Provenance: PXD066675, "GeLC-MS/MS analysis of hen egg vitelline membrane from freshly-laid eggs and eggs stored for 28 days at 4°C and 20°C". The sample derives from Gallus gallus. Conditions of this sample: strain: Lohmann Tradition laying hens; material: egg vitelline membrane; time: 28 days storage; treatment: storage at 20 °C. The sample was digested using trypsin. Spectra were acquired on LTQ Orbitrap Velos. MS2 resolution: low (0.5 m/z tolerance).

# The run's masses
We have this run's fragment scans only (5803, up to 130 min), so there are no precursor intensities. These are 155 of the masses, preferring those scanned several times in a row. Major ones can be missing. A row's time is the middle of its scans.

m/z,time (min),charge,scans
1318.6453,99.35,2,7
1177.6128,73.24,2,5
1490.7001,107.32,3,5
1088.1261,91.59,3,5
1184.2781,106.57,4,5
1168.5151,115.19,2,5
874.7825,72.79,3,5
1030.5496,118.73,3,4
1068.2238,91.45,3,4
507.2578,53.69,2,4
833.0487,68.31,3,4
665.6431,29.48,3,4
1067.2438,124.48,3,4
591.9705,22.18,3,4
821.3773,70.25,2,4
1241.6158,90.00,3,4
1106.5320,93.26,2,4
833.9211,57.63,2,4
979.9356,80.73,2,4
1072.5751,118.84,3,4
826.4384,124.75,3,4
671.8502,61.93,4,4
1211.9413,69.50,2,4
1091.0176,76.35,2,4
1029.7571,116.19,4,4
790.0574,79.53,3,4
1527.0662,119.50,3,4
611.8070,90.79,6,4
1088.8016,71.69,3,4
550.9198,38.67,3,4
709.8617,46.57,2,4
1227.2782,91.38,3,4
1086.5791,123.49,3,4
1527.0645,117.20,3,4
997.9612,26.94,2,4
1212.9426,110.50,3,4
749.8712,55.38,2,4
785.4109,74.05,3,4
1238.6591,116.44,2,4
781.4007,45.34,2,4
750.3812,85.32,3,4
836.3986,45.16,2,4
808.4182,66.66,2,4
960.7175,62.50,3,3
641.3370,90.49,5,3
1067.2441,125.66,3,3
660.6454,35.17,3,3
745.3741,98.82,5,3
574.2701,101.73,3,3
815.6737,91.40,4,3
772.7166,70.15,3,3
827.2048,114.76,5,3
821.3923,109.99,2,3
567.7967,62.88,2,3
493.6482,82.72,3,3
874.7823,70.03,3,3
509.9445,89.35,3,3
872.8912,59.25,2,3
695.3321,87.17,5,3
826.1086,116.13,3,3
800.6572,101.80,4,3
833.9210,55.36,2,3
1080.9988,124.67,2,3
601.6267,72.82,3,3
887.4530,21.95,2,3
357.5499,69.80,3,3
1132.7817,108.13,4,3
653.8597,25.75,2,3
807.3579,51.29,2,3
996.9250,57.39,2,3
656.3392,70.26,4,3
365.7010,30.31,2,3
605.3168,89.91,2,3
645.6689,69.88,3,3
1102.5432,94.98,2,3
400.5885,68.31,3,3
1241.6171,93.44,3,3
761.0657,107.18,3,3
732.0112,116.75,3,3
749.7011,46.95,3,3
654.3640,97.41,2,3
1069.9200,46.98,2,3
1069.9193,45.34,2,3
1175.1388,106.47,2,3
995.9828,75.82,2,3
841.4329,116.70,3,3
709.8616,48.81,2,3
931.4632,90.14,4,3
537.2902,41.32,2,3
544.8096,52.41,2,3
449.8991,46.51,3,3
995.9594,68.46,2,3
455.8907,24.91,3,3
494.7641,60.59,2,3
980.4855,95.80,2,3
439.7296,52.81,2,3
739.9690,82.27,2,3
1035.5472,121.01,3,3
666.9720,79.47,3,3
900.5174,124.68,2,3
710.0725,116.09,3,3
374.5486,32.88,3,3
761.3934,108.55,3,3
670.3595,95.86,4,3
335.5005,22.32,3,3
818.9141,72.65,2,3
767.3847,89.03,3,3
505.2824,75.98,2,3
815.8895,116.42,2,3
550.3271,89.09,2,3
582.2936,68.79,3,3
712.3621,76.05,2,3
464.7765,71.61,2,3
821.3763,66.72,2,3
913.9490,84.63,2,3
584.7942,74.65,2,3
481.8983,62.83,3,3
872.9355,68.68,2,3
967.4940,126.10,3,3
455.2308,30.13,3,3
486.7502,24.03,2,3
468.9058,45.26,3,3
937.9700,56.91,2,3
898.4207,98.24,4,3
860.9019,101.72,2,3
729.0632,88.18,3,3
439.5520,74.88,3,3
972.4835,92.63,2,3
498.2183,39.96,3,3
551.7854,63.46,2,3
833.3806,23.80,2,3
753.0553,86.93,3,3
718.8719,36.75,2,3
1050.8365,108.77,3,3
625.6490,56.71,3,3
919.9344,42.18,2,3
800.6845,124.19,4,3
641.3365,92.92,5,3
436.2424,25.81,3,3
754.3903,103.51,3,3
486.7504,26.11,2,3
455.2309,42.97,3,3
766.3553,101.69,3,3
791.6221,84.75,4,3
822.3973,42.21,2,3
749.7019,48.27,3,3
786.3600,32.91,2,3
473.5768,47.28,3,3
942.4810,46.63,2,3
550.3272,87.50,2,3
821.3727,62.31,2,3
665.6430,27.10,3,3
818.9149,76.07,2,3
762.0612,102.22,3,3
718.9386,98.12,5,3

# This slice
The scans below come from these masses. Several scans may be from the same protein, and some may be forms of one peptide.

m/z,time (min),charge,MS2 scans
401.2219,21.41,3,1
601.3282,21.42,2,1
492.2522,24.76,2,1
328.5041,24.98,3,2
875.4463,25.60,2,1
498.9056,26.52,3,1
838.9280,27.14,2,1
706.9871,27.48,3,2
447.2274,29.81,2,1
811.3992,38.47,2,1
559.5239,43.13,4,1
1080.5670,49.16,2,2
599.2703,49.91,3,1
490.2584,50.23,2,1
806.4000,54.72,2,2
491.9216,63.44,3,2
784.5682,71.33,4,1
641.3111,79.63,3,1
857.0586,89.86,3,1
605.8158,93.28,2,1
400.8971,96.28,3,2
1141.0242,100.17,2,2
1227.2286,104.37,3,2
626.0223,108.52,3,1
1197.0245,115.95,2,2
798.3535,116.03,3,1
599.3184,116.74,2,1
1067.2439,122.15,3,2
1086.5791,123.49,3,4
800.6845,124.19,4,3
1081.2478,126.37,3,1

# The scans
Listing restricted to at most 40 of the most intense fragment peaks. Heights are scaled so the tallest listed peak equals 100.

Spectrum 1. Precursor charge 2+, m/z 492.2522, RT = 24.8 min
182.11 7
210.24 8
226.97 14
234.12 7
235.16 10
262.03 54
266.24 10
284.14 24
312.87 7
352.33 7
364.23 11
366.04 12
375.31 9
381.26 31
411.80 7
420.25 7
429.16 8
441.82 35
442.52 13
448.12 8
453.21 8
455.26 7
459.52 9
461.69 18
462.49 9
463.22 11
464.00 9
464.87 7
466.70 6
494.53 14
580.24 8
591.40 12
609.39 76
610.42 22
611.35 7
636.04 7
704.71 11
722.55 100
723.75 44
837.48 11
Sequences that fit:
* TC[Carbamidomethyl]IDLPHK (99%)
Protein: Mucin-5B (MUC5B, Q98UI9)
Marked peaks: a2 at 234.12; b2 at 262.03; y2-H2O at 266.24; y2 at 284.14; y3-NH3 at 364.23; b3 at 375.31; y3 at 381.26; y7 2+ at 441.82; y4 at 494.53; y5-H2O at 591.40; y5 at 609.39; y5 isotope at 610.42; y6 at 722.55; y6 isotope at 723.75; b7 at 837.48

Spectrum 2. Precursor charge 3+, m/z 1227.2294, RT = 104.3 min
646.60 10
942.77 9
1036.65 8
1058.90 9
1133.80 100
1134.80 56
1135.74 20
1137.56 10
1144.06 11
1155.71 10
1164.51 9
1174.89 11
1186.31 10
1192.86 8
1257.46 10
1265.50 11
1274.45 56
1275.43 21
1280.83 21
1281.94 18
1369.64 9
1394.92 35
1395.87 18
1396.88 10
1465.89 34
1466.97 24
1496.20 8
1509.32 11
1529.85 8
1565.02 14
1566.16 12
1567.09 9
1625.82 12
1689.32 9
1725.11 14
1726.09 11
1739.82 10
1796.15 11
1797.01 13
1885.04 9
Sequences that fit:
* YVEKEGQC[Carbamidomethyl]C[Carbamidomethyl]SQC[Carbamidomethyl]QQVAC[Carbamidomethyl]VANFPFGSVTIEVGK (90%)
Protein: Mucin-5B (MUC5B, Q98UI9)
Marked peaks: y6 at 646.60; y10 at 1036.65; b17 2+ at 1058.90; y11 at 1133.80; y11 isotope at 1134.80; b9-NH3 at 1137.56; b21 2+ at 1274.45; y12 at 1280.83; y12 isotope at 1281.94; b11 at 1369.64; y13 at 1394.92; y13 isotope at 1395.87; y14 at 1465.89; y14 isotope at 1466.97; b12 at 1529.85; y15 at 1565.02; y15 isotope at 1566.16; b29 2+ at 1689.32; y16 at 1725.11; y16 isotope at 1726.09; y17 at 1796.15; y17 isotope at 1797.01; b15 at 1885.04

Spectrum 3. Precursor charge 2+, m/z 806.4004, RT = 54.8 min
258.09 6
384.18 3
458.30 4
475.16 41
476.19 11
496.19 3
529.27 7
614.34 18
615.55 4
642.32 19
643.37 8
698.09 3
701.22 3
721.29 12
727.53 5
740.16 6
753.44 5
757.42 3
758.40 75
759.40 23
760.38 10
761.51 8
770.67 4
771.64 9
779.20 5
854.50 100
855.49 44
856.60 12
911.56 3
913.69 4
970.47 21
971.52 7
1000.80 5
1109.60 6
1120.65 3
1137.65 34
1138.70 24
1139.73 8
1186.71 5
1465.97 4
Sequences that fit:
* VRLC[Carbamidomethyl]LPDGPEPC[Carbamidomethyl]AK (99%)
Protein: Uromodulin (UMOD, A0A8V0ZX78)
Marked peaks: y4-NH3 at 458.30; y4 at 475.16; y4 isotope at 476.19; b4 at 529.27; a5 at 614.34; b5 at 642.32; b5 isotope at 643.37; y6 at 701.22; y7 at 758.40; y7 isotope at 759.40; b7 at 854.50; b7 isotope at 855.49; b8 at 911.56; y9 at 970.47; y9 isotope at 971.52; a10 at 1109.60; b10-NH3 at 1120.65; b10 at 1137.65; b10 isotope at 1138.70

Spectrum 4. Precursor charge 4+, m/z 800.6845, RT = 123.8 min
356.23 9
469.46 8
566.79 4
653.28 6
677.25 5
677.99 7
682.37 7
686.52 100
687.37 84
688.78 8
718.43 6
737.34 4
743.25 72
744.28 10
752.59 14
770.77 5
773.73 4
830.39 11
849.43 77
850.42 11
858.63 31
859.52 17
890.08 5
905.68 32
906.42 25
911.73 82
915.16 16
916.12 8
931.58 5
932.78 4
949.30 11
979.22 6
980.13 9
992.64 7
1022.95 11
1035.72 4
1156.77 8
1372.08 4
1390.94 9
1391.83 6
Sequences that fit:
* ILELPYASGDLSMLVLLPDEVSGLERIEK (90%)
Protein: Ovalbumin-related protein Y (SERPINB14B, P01014)
Marked peaks: b3 at 356.23; b4 at 469.46; y12 2+ at 686.52; y13 2+ at 743.25; b14 2+ at 752.59; y15 2+ at 849.43; b16 2+ at 858.63; y16 2+ at 905.68; b17 2+ at 915.16; y8 at 931.58; y26 3+ at 949.30; y12 at 1372.08; b13 at 1390.94; b13 isotope at 1391.83

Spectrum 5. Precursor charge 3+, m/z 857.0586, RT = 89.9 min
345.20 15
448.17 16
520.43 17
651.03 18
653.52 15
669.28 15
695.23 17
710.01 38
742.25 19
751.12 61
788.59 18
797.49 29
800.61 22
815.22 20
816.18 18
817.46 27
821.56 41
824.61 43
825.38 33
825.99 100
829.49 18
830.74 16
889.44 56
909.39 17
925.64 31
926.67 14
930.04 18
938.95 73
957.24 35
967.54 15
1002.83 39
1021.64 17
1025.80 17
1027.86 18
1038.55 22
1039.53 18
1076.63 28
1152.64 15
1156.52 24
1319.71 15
Sequences that fit:
* RFDFEGDC[Carbamidomethyl]EYVLIQNYC[Carbamidomethyl]GRK (99%)
Protein: VWFD domain-containing protein (MUC5ACL, A0A8V0ZNE4)
Marked peaks: y4 at 520.43; b5 at 695.23; b11 2+ at 710.01; y6 at 797.49; y14 2+ at 909.39; y7 at 925.64; y7 isotope at 926.67; y16 2+ at 1002.83; y8-NH3 at 1021.64; b16 2+ at 1025.80; y8 at 1038.55; y8 isotope at 1039.53; b9 at 1156.52; b10 at 1319.71

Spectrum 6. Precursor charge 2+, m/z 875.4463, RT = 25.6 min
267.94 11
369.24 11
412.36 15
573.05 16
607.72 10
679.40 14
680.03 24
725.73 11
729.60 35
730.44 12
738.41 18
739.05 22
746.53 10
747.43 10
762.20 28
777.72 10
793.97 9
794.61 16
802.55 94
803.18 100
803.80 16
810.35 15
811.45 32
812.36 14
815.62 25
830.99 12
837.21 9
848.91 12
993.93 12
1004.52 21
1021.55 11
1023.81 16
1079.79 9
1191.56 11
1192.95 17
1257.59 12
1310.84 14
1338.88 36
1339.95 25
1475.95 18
Sequences that fit:
* NYDRVNC[Carbamidomethyl]VGLFHKK (99%)
Protein: Chicken beta-microseminoprotein-like 3 (A0A8M0FGD4)
Marked peaks: y3 at 412.36; y11 2+ at 679.40; y6 at 729.60; y6 isotope at 730.44; b13 2+ at 802.55; b8-NH3 at 1004.52; b8 at 1021.55; b10 at 1191.56; b11 at 1338.88; b11 isotope at 1339.95; b12 at 1475.95

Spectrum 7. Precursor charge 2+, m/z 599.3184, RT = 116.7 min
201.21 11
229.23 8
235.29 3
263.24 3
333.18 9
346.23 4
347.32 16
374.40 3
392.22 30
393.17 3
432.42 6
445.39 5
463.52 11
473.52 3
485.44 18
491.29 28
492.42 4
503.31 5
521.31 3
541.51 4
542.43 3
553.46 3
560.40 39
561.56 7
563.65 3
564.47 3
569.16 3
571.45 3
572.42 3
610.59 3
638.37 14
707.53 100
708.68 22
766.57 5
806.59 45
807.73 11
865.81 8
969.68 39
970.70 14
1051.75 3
Sequences that fit:
* N[Deamidated]LYVFGAVWK (99%)
Protein: Chicken beta-microseminoprotein-like 3 (A0A8M0FGD4)
Marked peaks: a2 at 201.21; b2 at 229.23; y2 at 333.18; b3-H2O at 374.40; b3 at 392.22; b3 isotope at 393.17; y3 at 432.42; a4 at 463.52; b4-H2O at 473.52; y4-H2O or y8 2+ at 485.44; b4 at 491.29; b4 isotope at 492.42; y4 at 503.31; y5 at 560.40; y5 isotope at 561.56; b5 at 638.37; y6 at 707.53; y6 isotope at 708.68; b7 at 766.57; y7 at 806.59; y7 isotope at 807.73; y8 at 969.68; y8 isotope at 970.70; b9 at 1051.75

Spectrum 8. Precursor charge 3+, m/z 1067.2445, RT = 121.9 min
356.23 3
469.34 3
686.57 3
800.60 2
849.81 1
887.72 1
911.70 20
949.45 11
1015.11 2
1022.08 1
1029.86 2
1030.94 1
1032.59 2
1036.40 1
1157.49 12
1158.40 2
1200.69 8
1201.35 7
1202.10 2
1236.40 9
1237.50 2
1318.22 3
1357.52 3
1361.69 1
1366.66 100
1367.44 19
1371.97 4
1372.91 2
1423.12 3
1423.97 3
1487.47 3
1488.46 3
Same neutral mass as scan 4, at another charge, but 2 min earlier. The peaks in common include that scan's b3, b4, y12 and y12 2+.
Sequences that fit:
* ILELPYASGDLSMLVLLPDEVSGLERIEK (90%)
Protein: Ovalbumin-related protein Y (SERPINB14B, P01014)
Marked peaks: b3 at 356.23; b4 at 469.34; y12 2+ at 686.57; b7 at 800.60; y21 2+ at 1157.49; y22 2+ at 1200.69; y23 2+ at 1236.40; y25-H2O 2+ at 1357.52; y25 2+ at 1366.66; y12 at 1371.97; y12 isotope at 1372.91; y26 2+ at 1423.12; y27 2+ at 1487.47

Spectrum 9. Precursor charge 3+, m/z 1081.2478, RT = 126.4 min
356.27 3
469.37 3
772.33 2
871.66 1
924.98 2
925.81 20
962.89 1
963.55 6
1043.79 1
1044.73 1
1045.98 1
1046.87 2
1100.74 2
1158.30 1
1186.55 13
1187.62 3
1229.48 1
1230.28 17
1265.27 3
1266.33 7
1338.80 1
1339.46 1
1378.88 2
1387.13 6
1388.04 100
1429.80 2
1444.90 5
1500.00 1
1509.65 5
Sequences that fit:
* ILELPFASGDLSMLVLLPDEVSDLERIEK (90%)
Protein: Ovalbumin-related protein X (SERPINB14C) (OVALX, A0A8V0YAS0)
Marked peaks: b3 at 356.27; b4 at 469.37; y16-H2O 2+ at 925.81; y21 2+ at 1186.55; y23 2+ at 1265.27; y25 2+ at 1387.13; y12 at 1429.80

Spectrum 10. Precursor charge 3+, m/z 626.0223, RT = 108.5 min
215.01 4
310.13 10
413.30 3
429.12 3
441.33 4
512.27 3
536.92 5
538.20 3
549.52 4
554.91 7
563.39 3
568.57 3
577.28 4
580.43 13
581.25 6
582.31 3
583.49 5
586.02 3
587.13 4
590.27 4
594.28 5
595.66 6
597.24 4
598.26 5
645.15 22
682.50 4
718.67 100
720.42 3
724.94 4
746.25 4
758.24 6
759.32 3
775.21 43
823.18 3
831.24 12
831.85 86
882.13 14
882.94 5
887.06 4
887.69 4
Sequences that fit:
* ITLIFESSEIRLLEGR (99%)
Protein: Mucin-5B (MUC5B, Q98UI9)
Marked peaks: b3-H2O at 310.13; b4 at 441.33; y9 2+ at 536.92; y10 2+ at 580.43; y5 at 587.13; y11 2+ or b11 2+ at 645.15; y12 2+ at 718.67; y13 2+ at 775.21; y14 2+ at 831.85; y15 2+ at 882.13

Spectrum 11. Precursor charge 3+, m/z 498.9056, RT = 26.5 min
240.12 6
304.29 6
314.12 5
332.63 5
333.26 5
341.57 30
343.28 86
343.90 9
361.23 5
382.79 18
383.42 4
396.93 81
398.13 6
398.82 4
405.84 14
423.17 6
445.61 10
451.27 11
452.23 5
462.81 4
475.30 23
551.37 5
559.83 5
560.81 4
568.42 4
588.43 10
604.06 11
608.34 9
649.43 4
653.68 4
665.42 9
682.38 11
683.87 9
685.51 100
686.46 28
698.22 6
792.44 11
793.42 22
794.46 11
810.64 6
Sequences that fit:
* QC[Carbamidomethyl]AHAGGQPLNWR (99%)
Protein: VWFD domain-containing protein (MUC5ACL, A0A8V0ZNE4)
Marked peaks: b6-H2O 2+ at 304.29; b7 2+ at 341.57; y2-H2O or y5 2+ at 343.28; y2 at 361.23; b8-H2O 2+ at 396.93; b8 2+ at 405.84; y3 at 475.30; b5-NH3 at 551.37; y4 at 588.43; y11 2+ at 604.06; b6-NH3 at 608.34; b7 at 682.38; y12 2+ at 683.87; y5 at 685.51; y5 isotope at 686.46; b8-H2O at 792.44; b8-NH3 at 793.42; b8-NH3 isotope at 794.46

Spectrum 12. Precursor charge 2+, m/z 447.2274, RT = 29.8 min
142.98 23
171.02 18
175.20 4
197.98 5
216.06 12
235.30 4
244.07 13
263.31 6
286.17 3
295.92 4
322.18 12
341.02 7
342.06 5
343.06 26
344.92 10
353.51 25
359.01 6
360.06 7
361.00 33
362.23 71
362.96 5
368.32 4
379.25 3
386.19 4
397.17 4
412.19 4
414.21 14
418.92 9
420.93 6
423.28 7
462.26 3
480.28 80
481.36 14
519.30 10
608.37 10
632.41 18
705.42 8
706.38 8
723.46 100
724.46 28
Sequences that fit:
* GLN[Deamidated]QGTFR (98%)
Protein: VWFD domain-containing protein (MUC5ACL, A0A8V0ZNE4)
Marked peaks: b2 at 171.02; y1 at 175.20; b3 at 286.17; y2 at 322.18; y6 2+ at 362.23; a4 at 386.19; b4-NH3 at 397.17; b4 at 414.21; y7 2+ at 418.92; y3 at 423.28; y4-H2O at 462.26; y4 at 480.28; y4 isotope at 481.36; y5 at 608.37; y6-H2O at 705.42; y6 at 723.46; y6 isotope at 724.46

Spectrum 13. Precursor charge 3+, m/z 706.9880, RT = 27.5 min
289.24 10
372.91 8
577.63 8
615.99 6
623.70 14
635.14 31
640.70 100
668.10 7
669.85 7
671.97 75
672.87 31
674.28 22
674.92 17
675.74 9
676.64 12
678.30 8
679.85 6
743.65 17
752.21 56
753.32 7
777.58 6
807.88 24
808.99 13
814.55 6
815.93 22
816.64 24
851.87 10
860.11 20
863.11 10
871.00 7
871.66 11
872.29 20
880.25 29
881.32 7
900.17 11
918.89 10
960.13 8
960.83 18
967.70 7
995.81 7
Sequences that fit:
* VTC[Carbamidomethyl]QQC[Carbamidomethyl]PPGTFVAQHC[Carbamidomethyl]TK (90%)
Protein: TNF receptor superfamily member 6b (TNFRSF6B, A0A8V1A134)
Marked peaks: y6 2+ at 372.91; y11 2+ at 623.70; y16 3+ at 640.70; y12 2+ at 671.97; y17 3+ at 674.28; y13 2+ at 752.21; y14 2+ at 815.93; y15-H2O 2+ at 871.00; y15 2+ at 880.25; y16 2+ at 960.13

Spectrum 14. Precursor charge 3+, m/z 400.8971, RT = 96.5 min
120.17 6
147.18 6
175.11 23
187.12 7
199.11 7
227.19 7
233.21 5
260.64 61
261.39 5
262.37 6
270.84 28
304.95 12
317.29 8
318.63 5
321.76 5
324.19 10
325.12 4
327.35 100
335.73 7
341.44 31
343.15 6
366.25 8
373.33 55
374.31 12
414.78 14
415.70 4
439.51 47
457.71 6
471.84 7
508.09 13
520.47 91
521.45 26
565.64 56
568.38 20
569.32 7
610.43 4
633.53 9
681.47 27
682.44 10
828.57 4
Sequences that fit:
* ADHPFLFLIK (99%)
Protein: Ovalbumin-related protein X (SERPINB14C) (OVALX, A0A8V0YAS0)
Marked peaks: imm. F at 120.17; y1 at 147.18; b2 at 187.12; y4 2+ at 260.64; y5 2+ at 317.29; b3 at 324.19; b6 2+ at 341.44; y3 at 373.33; y3 isotope at 374.31; b7 2+ at 414.78; y7 2+ at 439.51; y8 2+ at 508.09; y4 at 520.47; y4 isotope at 521.45; y9 2+ at 565.64; b5 at 568.38; b5 isotope at 569.32; y5 at 633.53; b6 at 681.47; b6 isotope at 682.44; b7 at 828.57

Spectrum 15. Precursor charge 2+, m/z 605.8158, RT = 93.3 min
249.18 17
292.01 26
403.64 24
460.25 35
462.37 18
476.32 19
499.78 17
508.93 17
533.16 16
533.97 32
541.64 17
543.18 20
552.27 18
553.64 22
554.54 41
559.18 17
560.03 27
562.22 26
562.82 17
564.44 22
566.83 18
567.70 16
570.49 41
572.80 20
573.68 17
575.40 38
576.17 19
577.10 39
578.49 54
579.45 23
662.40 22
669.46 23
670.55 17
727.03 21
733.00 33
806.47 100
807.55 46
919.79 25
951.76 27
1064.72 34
Sequences that fit:
* SGFLHDFFIK (99%)
Protein: Bactericidal permeability-increasing protein (BPIFCB, A0A8V0YZ43)
Marked peaks: y7 2+ at 460.25; b9 2+ at 533.16; y8 2+ at 533.97; y4 at 554.54; y5 at 669.46; y6 at 806.47; y6 isotope at 807.55; y7 at 919.79; b8 at 951.76; b9 at 1064.72

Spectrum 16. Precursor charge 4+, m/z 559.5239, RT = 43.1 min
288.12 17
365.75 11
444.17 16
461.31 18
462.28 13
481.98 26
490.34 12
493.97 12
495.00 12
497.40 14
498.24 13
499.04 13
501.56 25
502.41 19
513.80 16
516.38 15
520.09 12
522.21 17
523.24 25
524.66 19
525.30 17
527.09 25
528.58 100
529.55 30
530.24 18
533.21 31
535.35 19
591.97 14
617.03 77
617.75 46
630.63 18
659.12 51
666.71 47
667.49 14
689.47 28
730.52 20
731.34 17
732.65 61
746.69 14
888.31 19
Sequences that fit:
* TC[Carbamidomethyl]SIINSQVFSAC[Carbamidomethyl]HNKVNR (90%)
Protein: Mucin-6 (MUC6, F1NBL0)
Marked peaks: b4-H2O at 444.17; y4 at 516.38; y10 2+ at 617.03; y17 3+ at 659.12; y11 2+ at 666.71; b6 at 689.47; y12 2+ at 730.52

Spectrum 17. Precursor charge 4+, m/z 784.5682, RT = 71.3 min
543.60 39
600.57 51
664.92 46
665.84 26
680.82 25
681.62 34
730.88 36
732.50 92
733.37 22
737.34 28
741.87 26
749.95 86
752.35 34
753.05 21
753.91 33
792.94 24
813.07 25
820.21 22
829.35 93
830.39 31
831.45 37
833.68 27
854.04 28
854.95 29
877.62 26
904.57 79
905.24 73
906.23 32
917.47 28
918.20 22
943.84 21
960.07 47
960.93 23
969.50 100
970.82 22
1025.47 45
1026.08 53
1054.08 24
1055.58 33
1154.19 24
Sequences that fit:
* WHC[Carbamidomethyl]SEEPC[Carbamidomethyl]LETC[Carbamidomethyl]SVYGDGHYTTFDGK (90%)
Protein: VWFD domain-containing protein (MUC5ACL, A0A8V0ZNE4)
Marked peaks: b9 2+ at 600.57; b10 2+ at 664.92; y12 2+ at 680.82; y21 3+ at 813.07; b6 at 829.35; b6 isotope at 830.39; y7 at 831.45; y15 2+ at 854.04; y16 2+ at 904.57; y9 at 1025.47; y20 2+ at 1154.19

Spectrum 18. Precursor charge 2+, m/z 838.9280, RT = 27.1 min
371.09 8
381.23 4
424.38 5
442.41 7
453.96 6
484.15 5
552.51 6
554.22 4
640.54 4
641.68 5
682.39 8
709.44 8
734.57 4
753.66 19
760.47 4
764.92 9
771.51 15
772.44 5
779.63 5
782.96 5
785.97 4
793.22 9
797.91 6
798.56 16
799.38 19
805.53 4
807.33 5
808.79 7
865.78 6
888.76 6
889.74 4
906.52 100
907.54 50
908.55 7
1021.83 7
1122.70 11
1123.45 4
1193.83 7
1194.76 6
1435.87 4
Sequences that fit:
* IQEIATDPGAEKNYK (99%)
Protein: Mucin-5B (MUC5B, Q98UI9)
Marked peaks: y3 at 424.38; y8 2+ at 453.96; y4 at 552.51; y13-H2O 2+ at 709.44; y6-H2O at 734.57; b7-H2O at 753.66; b7 at 771.51; b7 isotope at 772.44; y8-H2O at 888.76; y8-H2O isotope at 889.74; y8 at 906.52; y8 isotope at 907.54; y9 at 1021.83; y10 at 1122.70; y11 at 1193.83; y11 isotope at 1194.76; y13 at 1435.87

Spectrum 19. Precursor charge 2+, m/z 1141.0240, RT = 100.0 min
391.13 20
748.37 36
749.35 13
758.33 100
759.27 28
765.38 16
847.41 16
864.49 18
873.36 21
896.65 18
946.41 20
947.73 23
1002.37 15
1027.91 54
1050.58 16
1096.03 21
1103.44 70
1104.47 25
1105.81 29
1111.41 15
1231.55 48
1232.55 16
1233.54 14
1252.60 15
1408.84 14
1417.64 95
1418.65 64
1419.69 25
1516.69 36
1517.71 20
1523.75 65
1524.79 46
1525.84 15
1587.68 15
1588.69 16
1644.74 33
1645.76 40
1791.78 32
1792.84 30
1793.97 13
Sequences that fit:
* NLYVFGAVWKTEDC[Carbamidomethyl]YQC[Carbamidomethyl]K (99%)
Protein: Chicken beta-microseminoprotein-like 3 (A0A8M0FGD4)
Marked peaks: b3 at 391.13; b7-NH3 at 748.37; b7-NH3 isotope at 749.35; y5 at 758.33; y5 isotope at 759.27; b7 at 765.38; b8-NH3 at 847.41; b8 at 864.49; y6 at 873.36; y14 2+ at 896.65; y15 2+ at 946.41; y7 at 1002.37; y16 2+ at 1027.91; b9 at 1050.58; y8 at 1103.44; y8 isotope at 1104.47; y9 at 1231.55; y9 isotope at 1232.55; b12 at 1408.84; y10 at 1417.64; y10 isotope at 1418.65; y11 at 1516.69; y11 isotope at 1517.71; b13 at 1523.75; b13 isotope at 1524.79; y12 at 1587.68; y12 isotope at 1588.69; y13 at 1644.74; y13 isotope at 1645.76; y14 at 1791.78; y14 isotope at 1792.84

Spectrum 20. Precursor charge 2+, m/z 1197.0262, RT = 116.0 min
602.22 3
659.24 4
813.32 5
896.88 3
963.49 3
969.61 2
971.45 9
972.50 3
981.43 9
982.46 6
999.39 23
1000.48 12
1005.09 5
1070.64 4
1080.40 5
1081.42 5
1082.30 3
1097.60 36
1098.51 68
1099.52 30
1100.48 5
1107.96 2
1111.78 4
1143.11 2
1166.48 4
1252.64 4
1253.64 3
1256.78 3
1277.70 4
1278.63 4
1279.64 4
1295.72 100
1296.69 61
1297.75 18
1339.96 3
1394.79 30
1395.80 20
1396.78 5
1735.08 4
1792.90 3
Sequences that fit:
* GDPDGC[Carbamidomethyl]GPGWVPTPGGC[Carbamidomethyl]LGFFSR (90%)
Protein: Ovocleidin-17 (OC17, V5NUE7)
Marked peaks: b6 at 602.22; b7 at 659.24; b9 at 813.32; a10 at 971.45; b10-H2O at 981.43; b10 at 999.39; y19 2+ at 1005.09; b11-H2O at 1080.40; y10 at 1097.60; b11 at 1098.51; b11 isotope at 1099.52; y12-H2O at 1277.70; y12 at 1295.72; y13 at 1394.79; y13 isotope at 1395.80

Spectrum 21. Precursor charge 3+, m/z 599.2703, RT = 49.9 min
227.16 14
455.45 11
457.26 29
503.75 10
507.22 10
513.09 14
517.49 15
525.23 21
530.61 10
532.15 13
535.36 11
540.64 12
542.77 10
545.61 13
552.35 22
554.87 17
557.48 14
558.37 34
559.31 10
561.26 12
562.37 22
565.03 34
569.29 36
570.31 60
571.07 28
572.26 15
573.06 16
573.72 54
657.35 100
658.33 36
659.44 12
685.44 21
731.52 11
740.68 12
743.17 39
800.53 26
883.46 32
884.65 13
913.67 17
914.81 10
Sequences that fit:
* C[Pyro-carbamidomethyl]REEVPELDC[Carbamidomethyl]SKYK (35%)
* anything else (65%)
Protein: Ovoinhibitor (SPINK5, P10184), if the peptide is right
Marked peaks: y7 2+ at 457.26; y4 at 525.23; b4 at 558.37; b4 isotope at 559.31; y9 2+ at 570.31; b5 at 657.35; b5 isotope at 658.33; y5 at 685.44; y6 at 800.53; b7 at 883.46; b7 isotope at 884.65; y7 at 913.67; y7 isotope at 914.81

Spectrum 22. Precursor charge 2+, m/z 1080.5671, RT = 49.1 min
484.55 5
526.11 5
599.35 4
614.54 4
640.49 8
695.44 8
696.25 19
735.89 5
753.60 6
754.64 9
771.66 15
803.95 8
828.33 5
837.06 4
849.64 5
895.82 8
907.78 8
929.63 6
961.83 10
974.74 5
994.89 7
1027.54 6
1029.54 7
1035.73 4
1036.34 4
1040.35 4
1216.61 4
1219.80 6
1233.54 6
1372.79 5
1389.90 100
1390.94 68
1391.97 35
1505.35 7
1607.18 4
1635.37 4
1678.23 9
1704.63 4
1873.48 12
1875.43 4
Against scan 18, this peptide measures about 483.28 Da heavier. Shared peaks include scan 18's b7. Shifted by that mass, divided by the ion's charge: that scan's y4 to 1035.73 (y8 here), y8 to 1389.90 (y12 here), y8 2+ to 695.44 (y12 2+ here).
Sequences that fit:
* IQEIATDPGAEKNYKVDLR (90%)
Protein: Mucin-5B (MUC5B, Q98UI9)
Marked peaks: y12 2+ at 695.44; b7-H2O at 753.60; b7-NH3 at 754.64; b7 at 771.66; y16 2+ at 895.82; y8 at 1035.73; y12-NH3 at 1372.79; y12 at 1389.90; y12 isotope at 1390.94

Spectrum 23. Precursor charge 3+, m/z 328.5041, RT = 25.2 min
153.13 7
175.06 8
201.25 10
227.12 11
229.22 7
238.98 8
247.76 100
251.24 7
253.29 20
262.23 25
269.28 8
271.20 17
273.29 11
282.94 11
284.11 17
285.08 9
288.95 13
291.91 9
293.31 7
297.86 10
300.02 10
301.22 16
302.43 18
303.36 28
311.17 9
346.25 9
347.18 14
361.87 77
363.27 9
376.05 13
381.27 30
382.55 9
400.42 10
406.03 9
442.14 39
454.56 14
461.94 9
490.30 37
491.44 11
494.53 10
Same neutral mass as scan 1, at another charge and at about the same time. Recurring here: scan 1's b2, y2, y3, y4 and y7 2+.
Sequences that fit:
* TC[Carbamidomethyl]IDLPHK (95%)
Protein: Mucin-5B (MUC5B, Q98UI9)
Marked peaks: y4 2+ at 247.76; b2 at 262.23; y2 at 284.11; b5-H2O 2+ at 293.31; b5 2+ at 302.43; a3 at 347.18; y6 2+ at 361.87; y3 at 381.27; y7 2+ at 442.14; b4 at 490.30; b4 isotope at 491.44; y4 at 494.53

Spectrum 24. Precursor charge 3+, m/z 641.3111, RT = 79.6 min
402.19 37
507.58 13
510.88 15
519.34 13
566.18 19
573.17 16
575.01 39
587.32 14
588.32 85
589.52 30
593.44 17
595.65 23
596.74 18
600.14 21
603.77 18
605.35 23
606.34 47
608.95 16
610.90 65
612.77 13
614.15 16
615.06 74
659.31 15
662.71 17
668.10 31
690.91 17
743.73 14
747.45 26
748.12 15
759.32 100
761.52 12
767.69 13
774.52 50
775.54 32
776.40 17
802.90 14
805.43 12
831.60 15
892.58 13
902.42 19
Sequences that fit:
* IKEDEYNQQWWNLR (99%)
Protein: Angiotensin-converting enzyme (ACE, Q10751)
Marked peaks: y3 at 402.19; b8 2+ at 510.88; b9 2+ at 575.01; a5 at 587.32; y4 at 588.32; b10 2+ at 668.10; y5 at 774.52; y5 isotope at 775.54; y6 at 902.42

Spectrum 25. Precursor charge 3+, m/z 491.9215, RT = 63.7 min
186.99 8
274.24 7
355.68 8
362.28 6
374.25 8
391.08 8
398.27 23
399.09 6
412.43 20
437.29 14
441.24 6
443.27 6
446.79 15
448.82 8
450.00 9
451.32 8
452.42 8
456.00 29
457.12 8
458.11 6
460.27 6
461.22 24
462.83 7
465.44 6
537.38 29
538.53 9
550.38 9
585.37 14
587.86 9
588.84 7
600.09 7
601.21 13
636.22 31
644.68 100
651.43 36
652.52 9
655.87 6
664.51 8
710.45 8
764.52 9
Sequences that fit:
* GELHIC[Carbamidomethyl]LNYQVK (99%)
Protein: VWFD domain-containing protein (MUC5ACL, A0A8V0ZNE4)
Marked peaks: b6 2+ at 355.68; y3 at 374.25; b7 2+ at 412.43; b4 at 437.29; b8-H2O 2+ at 460.27; y7 2+ at 462.83; y4 at 537.38; y4 isotope at 538.53; b5 at 550.38; y9 2+ at 587.86; y10 2+ at 644.68; y5 at 651.43; y5 isotope at 652.52; b11 2+ at 664.51; b6 at 710.45; y6 at 764.52

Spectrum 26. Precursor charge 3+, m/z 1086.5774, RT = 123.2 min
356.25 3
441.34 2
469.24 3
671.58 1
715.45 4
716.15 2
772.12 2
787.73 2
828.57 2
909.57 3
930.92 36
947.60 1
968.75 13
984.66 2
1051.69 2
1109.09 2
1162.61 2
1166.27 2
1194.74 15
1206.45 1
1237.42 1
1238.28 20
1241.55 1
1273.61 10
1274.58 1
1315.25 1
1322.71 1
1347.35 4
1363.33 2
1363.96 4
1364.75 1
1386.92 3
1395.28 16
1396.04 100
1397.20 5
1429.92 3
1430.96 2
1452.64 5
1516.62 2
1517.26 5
Against scan 9, the neutral mass is about 15.99 Da heavier. The peaks in common include that scan's b3, b4 and y12. Moved by the same mass, divided by the ion's charge: that scan's y23 2+ to 1273.61, y25 2+ to 1395.28.
Sequences that fit:
* ILELPFASGDLSM[Oxidation]LVLLPDEVSDLERIEK (90%)
Protein: Ovalbumin-related protein X (SERPINB14C) (OVALX, A0A8V0YAS0)
Marked peaks: b3 at 356.25; b4 at 469.24; y12 2+ at 715.45; y13 2+ at 772.12; y25 3+ at 930.92; y18 2+ at 1051.69; y23 2+ at 1273.61; y25 2+ at 1395.28; y12 at 1429.92; y12 isotope at 1430.96; y27 2+ at 1516.62

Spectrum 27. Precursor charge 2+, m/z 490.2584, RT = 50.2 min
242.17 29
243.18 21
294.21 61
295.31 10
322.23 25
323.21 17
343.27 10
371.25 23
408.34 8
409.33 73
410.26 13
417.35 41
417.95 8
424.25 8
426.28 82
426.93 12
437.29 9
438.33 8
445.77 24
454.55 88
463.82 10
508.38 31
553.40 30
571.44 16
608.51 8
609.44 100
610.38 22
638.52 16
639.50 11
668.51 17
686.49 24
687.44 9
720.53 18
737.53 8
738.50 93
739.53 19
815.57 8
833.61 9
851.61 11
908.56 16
Sequences that fit:
* AGLETVN[Deamidated]FK (99%)
Protein: Ovalbumin-related protein X (SERPINB14C) (OVALX, A0A8V0YAS0)
Marked peaks: b3 at 242.17; y2 at 294.21; a4 at 343.27; b4 at 371.25; y3 at 409.33; y3 isotope at 410.26; y7 2+ at 426.28; y4 at 508.38; b6-H2O at 553.40; b6 at 571.44; y5 at 609.44; y5 isotope at 610.38; b7-H2O at 668.51; b7 at 686.49; b7 isotope at 687.44; y6 at 738.50; y6 isotope at 739.53; b8-H2O at 815.57; b8 or y7-H2O at 833.61; y7 at 851.61; y8 at 908.56

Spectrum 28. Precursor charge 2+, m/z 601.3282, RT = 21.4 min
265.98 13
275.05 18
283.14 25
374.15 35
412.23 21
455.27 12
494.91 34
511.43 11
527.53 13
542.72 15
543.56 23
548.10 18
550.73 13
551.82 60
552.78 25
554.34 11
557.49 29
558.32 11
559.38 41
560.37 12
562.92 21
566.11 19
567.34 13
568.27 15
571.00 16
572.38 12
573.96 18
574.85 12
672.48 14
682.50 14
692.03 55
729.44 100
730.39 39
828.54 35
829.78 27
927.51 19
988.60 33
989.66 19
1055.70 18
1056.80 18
Relative to scan 6, the neutral mass is about 548.24 Da lighter. Recurring here: that scan's y3 and y6. Moved by the same mass: that scan's b12 to 927.51 (b8 here).
Sequences that fit:
* VNC[Carbamidomethyl]VGLFHKK (99%)
Protein: Chicken beta-microseminoprotein-like 3 (A0A8M0FGD4)
Marked peaks: b3 at 374.15; y3 at 412.23; b4-H2O at 455.27; y8 2+ at 494.91; y9 2+ at 551.82; y4 at 559.38; y4 isotope at 560.37; y5 at 672.48; y6 at 729.44; y6 isotope at 730.39; y7 at 828.54; b8 at 927.51; y8 at 988.60; y8 isotope at 989.66; b9 at 1055.70

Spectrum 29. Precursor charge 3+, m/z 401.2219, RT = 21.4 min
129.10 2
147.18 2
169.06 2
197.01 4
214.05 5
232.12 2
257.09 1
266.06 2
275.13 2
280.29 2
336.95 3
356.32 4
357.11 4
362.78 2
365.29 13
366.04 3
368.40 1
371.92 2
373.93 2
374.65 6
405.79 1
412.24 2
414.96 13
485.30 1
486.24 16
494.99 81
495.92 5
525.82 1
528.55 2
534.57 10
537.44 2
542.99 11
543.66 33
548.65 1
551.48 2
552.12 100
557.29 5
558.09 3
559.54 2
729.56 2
The same neutral mass as scan 28, in a different charge state and at about the same time. Shared peaks include that scan's y3, y4, y6, y8 2+ and y9 2+.
Sequences that fit:
* VNC[Carbamidomethyl]VGLFHKK (99%)
Protein: Chicken beta-microseminoprotein-like 3 (A0A8M0FGD4)
Marked peaks: b2 at 214.05; y4 2+ at 280.29; y5 2+ at 336.95; y6 2+ at 365.29; y3 at 412.24; y7 2+ at 414.96; y8-H2O 2+ or y8-NH3 2+ at 486.24; y8 2+ at 494.99; b9 2+ at 528.55; y9-H2O 2+ at 542.99; y9 2+ at 552.12; y4 at 559.54; y6 at 729.56

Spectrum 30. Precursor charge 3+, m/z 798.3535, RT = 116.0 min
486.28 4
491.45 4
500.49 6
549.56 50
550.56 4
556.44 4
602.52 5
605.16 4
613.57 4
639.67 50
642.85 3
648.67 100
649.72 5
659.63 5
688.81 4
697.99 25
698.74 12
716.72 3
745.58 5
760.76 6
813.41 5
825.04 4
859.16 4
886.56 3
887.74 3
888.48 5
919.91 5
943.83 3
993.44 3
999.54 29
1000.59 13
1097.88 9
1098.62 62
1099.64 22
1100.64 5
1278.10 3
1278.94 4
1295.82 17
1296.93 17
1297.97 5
Same neutral mass as scan 20, at another charge and at about the same time. Shared peaks include scan 20's b6, b9, b10, b11, y10 and y12.
Sequences that fit:
* GDPDGC[Carbamidomethyl]GPGWVPTPGGC[Carbamidomethyl]LGFFSR (99%)
Protein: Ovocleidin-17 (OC17, V5NUE7)
Marked peaks: y10 2+ or b11 2+ at 549.56; y4 at 556.44; b6 at 602.52; y5 at 613.57; y12-H2O 2+ or b13-H2O 2+ at 639.67; y12 2+ at 648.67; b16-H2O 2+ at 745.58; b9 at 813.41; y7 at 886.56; b10 at 999.54; y10 at 1097.88; b11 at 1098.62; b11 isotope at 1099.64; y12 at 1295.82; b13 at 1296.93; b13 isotope at 1297.97

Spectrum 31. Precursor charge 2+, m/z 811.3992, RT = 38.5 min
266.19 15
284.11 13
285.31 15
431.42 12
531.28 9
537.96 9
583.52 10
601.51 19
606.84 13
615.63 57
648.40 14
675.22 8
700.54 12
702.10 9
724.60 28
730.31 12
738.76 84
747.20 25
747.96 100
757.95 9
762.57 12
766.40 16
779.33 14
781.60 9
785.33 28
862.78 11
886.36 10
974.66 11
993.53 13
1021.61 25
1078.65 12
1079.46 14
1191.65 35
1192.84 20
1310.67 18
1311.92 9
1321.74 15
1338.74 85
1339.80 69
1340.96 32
Against scan 6, the neutral mass is about 128.09 Da lighter. The peaks in common include scan 6's b8, b10 and b11. Shifted by that mass, divided by the ion's charge: that scan's b13 2+ to 738.76 (b12 2+ here), y3 to 284.11 (y2 here), y6 to 601.51 (y5 here), y11 2+ to 615.63 (y10 2+ here).
Sequences that fit:
* NYDRVNC[Carbamidomethyl]VGLFHK (99%)
Protein: Chicken beta-microseminoprotein-like 3 (A0A8M0FGD4)
Marked peaks: y2-H2O at 266.19; y2 at 284.11; y3 at 431.42; b4-H2O at 531.28; y5-H2O at 583.52; y5 at 601.51; y10 2+ at 615.63; b5 at 648.40; y6 at 700.54; b12 2+ at 738.76; b6 at 762.57; y8 at 974.66; a8 at 993.53; b8 at 1021.61; b9 at 1078.65; b10 at 1191.65; b10 isotope at 1192.84; b11-NH3 at 1321.74; b11 at 1338.74; b11 isotope at 1339.80

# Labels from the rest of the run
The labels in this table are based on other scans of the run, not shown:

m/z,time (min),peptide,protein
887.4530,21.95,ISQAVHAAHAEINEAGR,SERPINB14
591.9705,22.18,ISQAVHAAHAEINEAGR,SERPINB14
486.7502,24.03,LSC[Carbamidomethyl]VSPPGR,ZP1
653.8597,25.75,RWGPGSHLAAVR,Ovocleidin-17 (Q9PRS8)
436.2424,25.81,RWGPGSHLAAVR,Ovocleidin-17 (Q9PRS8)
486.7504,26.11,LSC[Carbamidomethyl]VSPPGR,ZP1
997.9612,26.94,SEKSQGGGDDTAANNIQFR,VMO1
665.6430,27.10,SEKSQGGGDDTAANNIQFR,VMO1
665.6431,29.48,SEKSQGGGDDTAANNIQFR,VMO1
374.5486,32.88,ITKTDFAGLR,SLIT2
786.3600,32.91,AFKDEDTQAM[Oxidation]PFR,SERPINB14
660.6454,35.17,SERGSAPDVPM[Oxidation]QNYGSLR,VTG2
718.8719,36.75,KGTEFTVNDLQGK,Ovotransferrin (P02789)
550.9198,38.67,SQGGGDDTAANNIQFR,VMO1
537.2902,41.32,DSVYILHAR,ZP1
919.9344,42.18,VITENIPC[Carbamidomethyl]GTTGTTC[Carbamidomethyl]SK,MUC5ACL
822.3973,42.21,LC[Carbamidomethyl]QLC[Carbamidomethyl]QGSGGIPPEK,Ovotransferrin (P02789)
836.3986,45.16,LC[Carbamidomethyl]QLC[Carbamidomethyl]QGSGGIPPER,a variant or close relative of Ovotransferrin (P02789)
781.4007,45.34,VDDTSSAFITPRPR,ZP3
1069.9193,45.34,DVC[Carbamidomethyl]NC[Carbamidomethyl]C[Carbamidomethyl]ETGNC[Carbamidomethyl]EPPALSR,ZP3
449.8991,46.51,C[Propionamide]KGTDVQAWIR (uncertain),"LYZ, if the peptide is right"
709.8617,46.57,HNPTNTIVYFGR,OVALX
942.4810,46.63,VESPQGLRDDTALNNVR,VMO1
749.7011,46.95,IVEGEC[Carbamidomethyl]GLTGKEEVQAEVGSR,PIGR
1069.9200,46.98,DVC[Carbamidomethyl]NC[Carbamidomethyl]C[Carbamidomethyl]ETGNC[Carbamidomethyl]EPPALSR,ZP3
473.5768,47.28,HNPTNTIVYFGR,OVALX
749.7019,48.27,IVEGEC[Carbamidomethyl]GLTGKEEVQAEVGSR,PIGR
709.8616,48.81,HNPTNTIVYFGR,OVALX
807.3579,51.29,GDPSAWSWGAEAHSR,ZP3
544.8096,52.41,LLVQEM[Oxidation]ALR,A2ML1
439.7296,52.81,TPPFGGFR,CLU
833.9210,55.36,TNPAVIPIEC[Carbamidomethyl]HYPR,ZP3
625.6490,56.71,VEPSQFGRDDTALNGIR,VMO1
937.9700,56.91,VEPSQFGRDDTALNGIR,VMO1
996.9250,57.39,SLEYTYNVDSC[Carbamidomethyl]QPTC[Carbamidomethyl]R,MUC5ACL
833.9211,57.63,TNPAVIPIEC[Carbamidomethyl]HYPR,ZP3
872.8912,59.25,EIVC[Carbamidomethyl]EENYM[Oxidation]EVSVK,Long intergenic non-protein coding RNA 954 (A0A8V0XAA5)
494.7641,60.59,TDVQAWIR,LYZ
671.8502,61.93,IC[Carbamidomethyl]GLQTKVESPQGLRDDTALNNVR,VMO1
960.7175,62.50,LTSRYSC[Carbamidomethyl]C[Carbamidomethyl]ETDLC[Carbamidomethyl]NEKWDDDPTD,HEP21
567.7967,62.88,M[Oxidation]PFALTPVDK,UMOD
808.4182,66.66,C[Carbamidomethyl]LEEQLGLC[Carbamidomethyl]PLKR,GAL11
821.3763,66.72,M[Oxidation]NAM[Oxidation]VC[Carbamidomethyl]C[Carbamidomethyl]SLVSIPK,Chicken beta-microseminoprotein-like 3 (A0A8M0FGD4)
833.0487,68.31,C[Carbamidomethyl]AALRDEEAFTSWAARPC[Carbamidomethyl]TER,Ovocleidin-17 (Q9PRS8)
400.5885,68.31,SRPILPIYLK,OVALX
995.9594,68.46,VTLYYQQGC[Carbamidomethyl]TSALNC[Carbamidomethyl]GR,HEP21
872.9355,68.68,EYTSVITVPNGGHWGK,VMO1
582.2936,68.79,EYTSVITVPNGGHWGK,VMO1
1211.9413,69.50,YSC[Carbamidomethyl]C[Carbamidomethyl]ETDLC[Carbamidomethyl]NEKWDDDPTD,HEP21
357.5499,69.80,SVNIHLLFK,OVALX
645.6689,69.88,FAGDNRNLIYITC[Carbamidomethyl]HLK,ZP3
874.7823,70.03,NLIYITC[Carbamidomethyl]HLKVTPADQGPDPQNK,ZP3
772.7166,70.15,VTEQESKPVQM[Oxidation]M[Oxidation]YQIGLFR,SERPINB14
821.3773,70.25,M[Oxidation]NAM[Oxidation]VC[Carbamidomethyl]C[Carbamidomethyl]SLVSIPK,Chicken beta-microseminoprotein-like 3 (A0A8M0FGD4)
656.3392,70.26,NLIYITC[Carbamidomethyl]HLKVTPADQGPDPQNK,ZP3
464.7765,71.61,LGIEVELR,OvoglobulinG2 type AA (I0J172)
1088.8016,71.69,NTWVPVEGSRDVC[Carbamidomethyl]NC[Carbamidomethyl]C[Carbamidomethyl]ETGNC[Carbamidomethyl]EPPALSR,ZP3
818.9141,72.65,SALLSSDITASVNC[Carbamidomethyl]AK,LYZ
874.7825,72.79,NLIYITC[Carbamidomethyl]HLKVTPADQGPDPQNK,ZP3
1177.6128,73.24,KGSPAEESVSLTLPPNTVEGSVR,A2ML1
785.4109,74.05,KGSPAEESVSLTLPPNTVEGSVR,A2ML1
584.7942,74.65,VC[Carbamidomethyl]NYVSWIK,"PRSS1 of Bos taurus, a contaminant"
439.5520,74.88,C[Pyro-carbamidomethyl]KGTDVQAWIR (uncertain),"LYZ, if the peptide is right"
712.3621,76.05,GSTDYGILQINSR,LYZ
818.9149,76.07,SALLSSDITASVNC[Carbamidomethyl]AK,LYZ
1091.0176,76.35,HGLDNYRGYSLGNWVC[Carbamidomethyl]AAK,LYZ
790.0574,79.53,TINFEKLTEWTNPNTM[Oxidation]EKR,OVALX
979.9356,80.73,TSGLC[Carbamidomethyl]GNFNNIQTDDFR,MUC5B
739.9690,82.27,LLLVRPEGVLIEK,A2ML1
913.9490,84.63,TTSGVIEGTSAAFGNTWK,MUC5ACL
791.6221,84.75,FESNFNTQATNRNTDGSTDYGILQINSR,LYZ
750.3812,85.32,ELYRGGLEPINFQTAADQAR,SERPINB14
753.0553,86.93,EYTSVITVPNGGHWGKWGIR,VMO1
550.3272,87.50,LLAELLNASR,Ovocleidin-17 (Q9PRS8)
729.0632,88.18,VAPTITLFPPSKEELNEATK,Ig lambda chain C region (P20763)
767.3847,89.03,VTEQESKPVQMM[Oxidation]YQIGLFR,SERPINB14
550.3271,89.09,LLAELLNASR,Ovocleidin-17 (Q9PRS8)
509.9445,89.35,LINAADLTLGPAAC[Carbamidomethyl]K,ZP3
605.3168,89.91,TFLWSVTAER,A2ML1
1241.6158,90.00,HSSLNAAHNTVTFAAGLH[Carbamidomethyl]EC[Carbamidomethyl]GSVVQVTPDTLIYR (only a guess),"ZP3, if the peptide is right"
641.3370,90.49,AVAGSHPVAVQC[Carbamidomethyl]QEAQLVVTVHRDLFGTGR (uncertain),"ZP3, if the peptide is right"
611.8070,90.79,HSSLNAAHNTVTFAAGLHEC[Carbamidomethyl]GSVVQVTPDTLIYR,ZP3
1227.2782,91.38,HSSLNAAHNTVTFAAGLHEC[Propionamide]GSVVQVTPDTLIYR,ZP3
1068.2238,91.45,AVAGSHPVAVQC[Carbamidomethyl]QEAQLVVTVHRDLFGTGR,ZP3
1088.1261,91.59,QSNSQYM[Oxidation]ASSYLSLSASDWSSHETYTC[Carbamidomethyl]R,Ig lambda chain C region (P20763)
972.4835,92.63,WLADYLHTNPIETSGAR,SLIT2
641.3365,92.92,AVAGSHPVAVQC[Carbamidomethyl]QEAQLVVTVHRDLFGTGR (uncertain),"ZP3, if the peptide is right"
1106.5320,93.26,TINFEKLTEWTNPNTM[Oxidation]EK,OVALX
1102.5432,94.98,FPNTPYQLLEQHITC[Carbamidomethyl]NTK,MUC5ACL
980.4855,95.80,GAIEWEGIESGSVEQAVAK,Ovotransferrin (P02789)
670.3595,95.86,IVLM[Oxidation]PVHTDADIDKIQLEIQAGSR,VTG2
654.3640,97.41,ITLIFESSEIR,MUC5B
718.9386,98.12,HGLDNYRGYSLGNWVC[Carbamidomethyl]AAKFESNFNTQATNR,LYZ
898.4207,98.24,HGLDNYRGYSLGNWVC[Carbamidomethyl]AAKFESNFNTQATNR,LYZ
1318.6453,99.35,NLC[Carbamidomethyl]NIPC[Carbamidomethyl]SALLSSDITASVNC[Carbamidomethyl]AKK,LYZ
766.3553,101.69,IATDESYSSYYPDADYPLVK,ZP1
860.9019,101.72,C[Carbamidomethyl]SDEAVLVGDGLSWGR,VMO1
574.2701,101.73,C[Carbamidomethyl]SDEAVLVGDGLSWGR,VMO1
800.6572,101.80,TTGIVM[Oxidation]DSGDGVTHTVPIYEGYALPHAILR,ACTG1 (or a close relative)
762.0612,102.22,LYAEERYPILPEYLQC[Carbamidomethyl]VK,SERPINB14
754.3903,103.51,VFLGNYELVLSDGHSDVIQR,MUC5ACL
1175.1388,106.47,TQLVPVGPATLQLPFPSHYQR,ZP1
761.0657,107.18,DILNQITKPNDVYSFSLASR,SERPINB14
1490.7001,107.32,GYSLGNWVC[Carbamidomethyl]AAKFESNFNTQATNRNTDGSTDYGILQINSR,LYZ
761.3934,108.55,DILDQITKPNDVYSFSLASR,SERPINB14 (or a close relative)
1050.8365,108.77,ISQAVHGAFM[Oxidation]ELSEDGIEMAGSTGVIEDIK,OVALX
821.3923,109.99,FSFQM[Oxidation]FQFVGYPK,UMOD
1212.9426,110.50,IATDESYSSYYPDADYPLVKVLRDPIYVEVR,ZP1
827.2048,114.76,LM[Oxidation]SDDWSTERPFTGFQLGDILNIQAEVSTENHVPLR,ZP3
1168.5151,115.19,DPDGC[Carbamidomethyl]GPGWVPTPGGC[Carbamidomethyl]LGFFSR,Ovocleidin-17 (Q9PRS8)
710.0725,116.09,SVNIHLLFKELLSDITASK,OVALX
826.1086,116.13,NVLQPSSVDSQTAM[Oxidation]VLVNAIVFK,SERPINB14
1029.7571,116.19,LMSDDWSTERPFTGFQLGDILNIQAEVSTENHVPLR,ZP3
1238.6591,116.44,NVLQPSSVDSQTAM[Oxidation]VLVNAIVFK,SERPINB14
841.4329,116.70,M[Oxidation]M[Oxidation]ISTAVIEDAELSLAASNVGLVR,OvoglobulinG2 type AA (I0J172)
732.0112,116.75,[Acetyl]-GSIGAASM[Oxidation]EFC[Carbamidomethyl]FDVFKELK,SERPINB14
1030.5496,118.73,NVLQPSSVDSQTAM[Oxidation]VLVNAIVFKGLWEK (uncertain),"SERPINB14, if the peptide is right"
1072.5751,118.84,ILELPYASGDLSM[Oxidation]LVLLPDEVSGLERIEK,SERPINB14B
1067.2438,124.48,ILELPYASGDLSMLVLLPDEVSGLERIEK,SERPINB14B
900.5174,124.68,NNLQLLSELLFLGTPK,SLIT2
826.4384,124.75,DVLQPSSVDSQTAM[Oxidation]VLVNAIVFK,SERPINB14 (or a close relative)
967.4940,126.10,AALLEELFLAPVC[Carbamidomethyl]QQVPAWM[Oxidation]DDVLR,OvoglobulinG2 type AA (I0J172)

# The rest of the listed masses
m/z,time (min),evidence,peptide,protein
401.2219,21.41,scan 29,VNC[Carbamidomethyl]VGLFHKK,Chicken beta-microseminoprotein-like 3 (A0A8M0FGD4)
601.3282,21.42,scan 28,VNC[Carbamidomethyl]VGLFHKK,Chicken beta-microseminoprotein-like 3 (A0A8M0FGD4)
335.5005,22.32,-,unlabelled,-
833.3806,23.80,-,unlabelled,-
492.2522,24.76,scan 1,TC[Carbamidomethyl]IDLPHK,MUC5B
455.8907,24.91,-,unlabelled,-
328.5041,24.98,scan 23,TC[Carbamidomethyl]IDLPHK,MUC5B
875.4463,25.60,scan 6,NYDRVNC[Carbamidomethyl]VGLFHKK,Chicken beta-microseminoprotein-like 3 (A0A8M0FGD4)
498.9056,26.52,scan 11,QC[Carbamidomethyl]AHAGGQPLNWR,MUC5ACL
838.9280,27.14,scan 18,IQEIATDPGAEKNYK,MUC5B
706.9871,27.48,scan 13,VTC[Carbamidomethyl]QQC[Carbamidomethyl]PPGTFVAQHC[Carbamidomethyl]TK,TNFRSF6B
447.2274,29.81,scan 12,GLN[Deamidated]QGTFR,MUC5ACL
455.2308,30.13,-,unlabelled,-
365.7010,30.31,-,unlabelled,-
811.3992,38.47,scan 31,NYDRVNC[Carbamidomethyl]VGLFHK,Chicken beta-microseminoprotein-like 3 (A0A8M0FGD4)
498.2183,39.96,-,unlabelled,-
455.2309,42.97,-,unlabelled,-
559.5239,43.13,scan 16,TC[Carbamidomethyl]SIINSQVFSAC[Carbamidomethyl]HNKVNR,MUC6
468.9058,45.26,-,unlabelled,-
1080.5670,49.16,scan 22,IQEIATDPGAEKNYKVDLR,MUC5B
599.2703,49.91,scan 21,C[Pyro-carbamidomethyl]REEVPELDC[Carbamidomethyl]SKYK (only a guess),"SPINK5, if the peptide is right"
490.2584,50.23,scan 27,AGLETVN[Deamidated]FK,OVALX
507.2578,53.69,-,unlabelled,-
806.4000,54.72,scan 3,VRLC[Carbamidomethyl]LPDGPEPC[Carbamidomethyl]AK,UMOD
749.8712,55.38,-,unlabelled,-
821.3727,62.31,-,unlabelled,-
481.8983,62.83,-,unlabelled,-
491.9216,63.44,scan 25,GELHIC[Carbamidomethyl]LNYQVK,MUC5ACL
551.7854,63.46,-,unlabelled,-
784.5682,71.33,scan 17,WHC[Carbamidomethyl]SEEPC[Carbamidomethyl]LETC[Carbamidomethyl]SVYGDGHYTTFDGK,MUC5ACL
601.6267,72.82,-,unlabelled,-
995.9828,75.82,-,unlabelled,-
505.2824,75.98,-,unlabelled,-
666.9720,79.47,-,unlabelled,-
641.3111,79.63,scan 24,IKEDEYNQQWWNLR,ACE
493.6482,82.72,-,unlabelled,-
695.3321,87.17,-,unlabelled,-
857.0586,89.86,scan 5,RFDFEGDC[Carbamidomethyl]EYVLIQNYC[Carbamidomethyl]GRK,MUC5ACL
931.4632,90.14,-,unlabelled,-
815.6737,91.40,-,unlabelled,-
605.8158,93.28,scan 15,SGFLHDFFIK,BPIFCB
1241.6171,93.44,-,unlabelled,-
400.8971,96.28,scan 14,ADHPFLFLIK,OVALX
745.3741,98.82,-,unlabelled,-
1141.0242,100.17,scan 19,NLYVFGAVWKTEDC[Carbamidomethyl]YQC[Carbamidomethyl]K,Chicken beta-microseminoprotein-like 3 (A0A8M0FGD4)
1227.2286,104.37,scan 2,YVEKEGQC[Carbamidomethyl]C[Carbamidomethyl]SQC[Carbamidomethyl]QQVAC[Carbamidomethyl]VANFPFGSVTIEVGK,MUC5B
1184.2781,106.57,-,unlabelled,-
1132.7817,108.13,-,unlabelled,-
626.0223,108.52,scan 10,ITLIFESSEIRLLEGR,MUC5B
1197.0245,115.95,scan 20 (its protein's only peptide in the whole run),GDPDGC[Carbamidomethyl]GPGWVPTPGGC[Carbamidomethyl]LGFFSR,OC17 (rests on one peptide)
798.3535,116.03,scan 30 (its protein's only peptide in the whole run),GDPDGC[Carbamidomethyl]GPGWVPTPGGC[Carbamidomethyl]LGFFSR,OC17 (rests on one peptide)
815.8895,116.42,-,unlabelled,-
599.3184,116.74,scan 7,N[Deamidated]LYVFGAVWK,Chicken beta-microseminoprotein-like 3 (A0A8M0FGD4)
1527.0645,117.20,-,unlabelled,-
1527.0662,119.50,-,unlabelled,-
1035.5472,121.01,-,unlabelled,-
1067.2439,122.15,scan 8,ILELPYASGDLSMLVLLPDEVSGLERIEK,SERPINB14B
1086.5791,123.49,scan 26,ILELPFASGDLSM[Oxidation]LVLLPDEVSDLERIEK,OVALX
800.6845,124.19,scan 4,ILELPYASGDLSMLVLLPDEVSGLERIEK,SERPINB14B
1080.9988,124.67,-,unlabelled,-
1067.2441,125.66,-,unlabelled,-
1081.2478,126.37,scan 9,ILELPFASGDLSMLVLLPDEVSDLERIEK,OVALX

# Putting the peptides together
- Scans 1, 2, 10, 18, 22 and 23: 5 peptides of Mucin-5B (MUC5B, Q98UI9). These scans cover residues 925-959, 1925-1956 and 2009-2016 of its 2108 residues.
- Scans 5, 11, 12, 17 and 25: 5 peptides of VWFD domain-containing protein (MUC5ACL, A0A8V0ZNE4). These scans cover residues 321-333, 895-948 and 1607-1618 of its 2139 residues.
- Scans 6, 7, 19, 28, 29 and 31: 5 peptides of Chicken beta-microseminoprotein-like 3 (A0A8M0FGD4). These scans cover residues 17-34 and 51-64 of its 87 residues.
- Scans 9, 14, 26 and 27: 3 peptides of Ovalbumin-related protein X (SERPINB14C) (OVALX, A0A8V0YAS0). These scans cover residues 187-195, 289-317 and 422-431 of its 447 residues.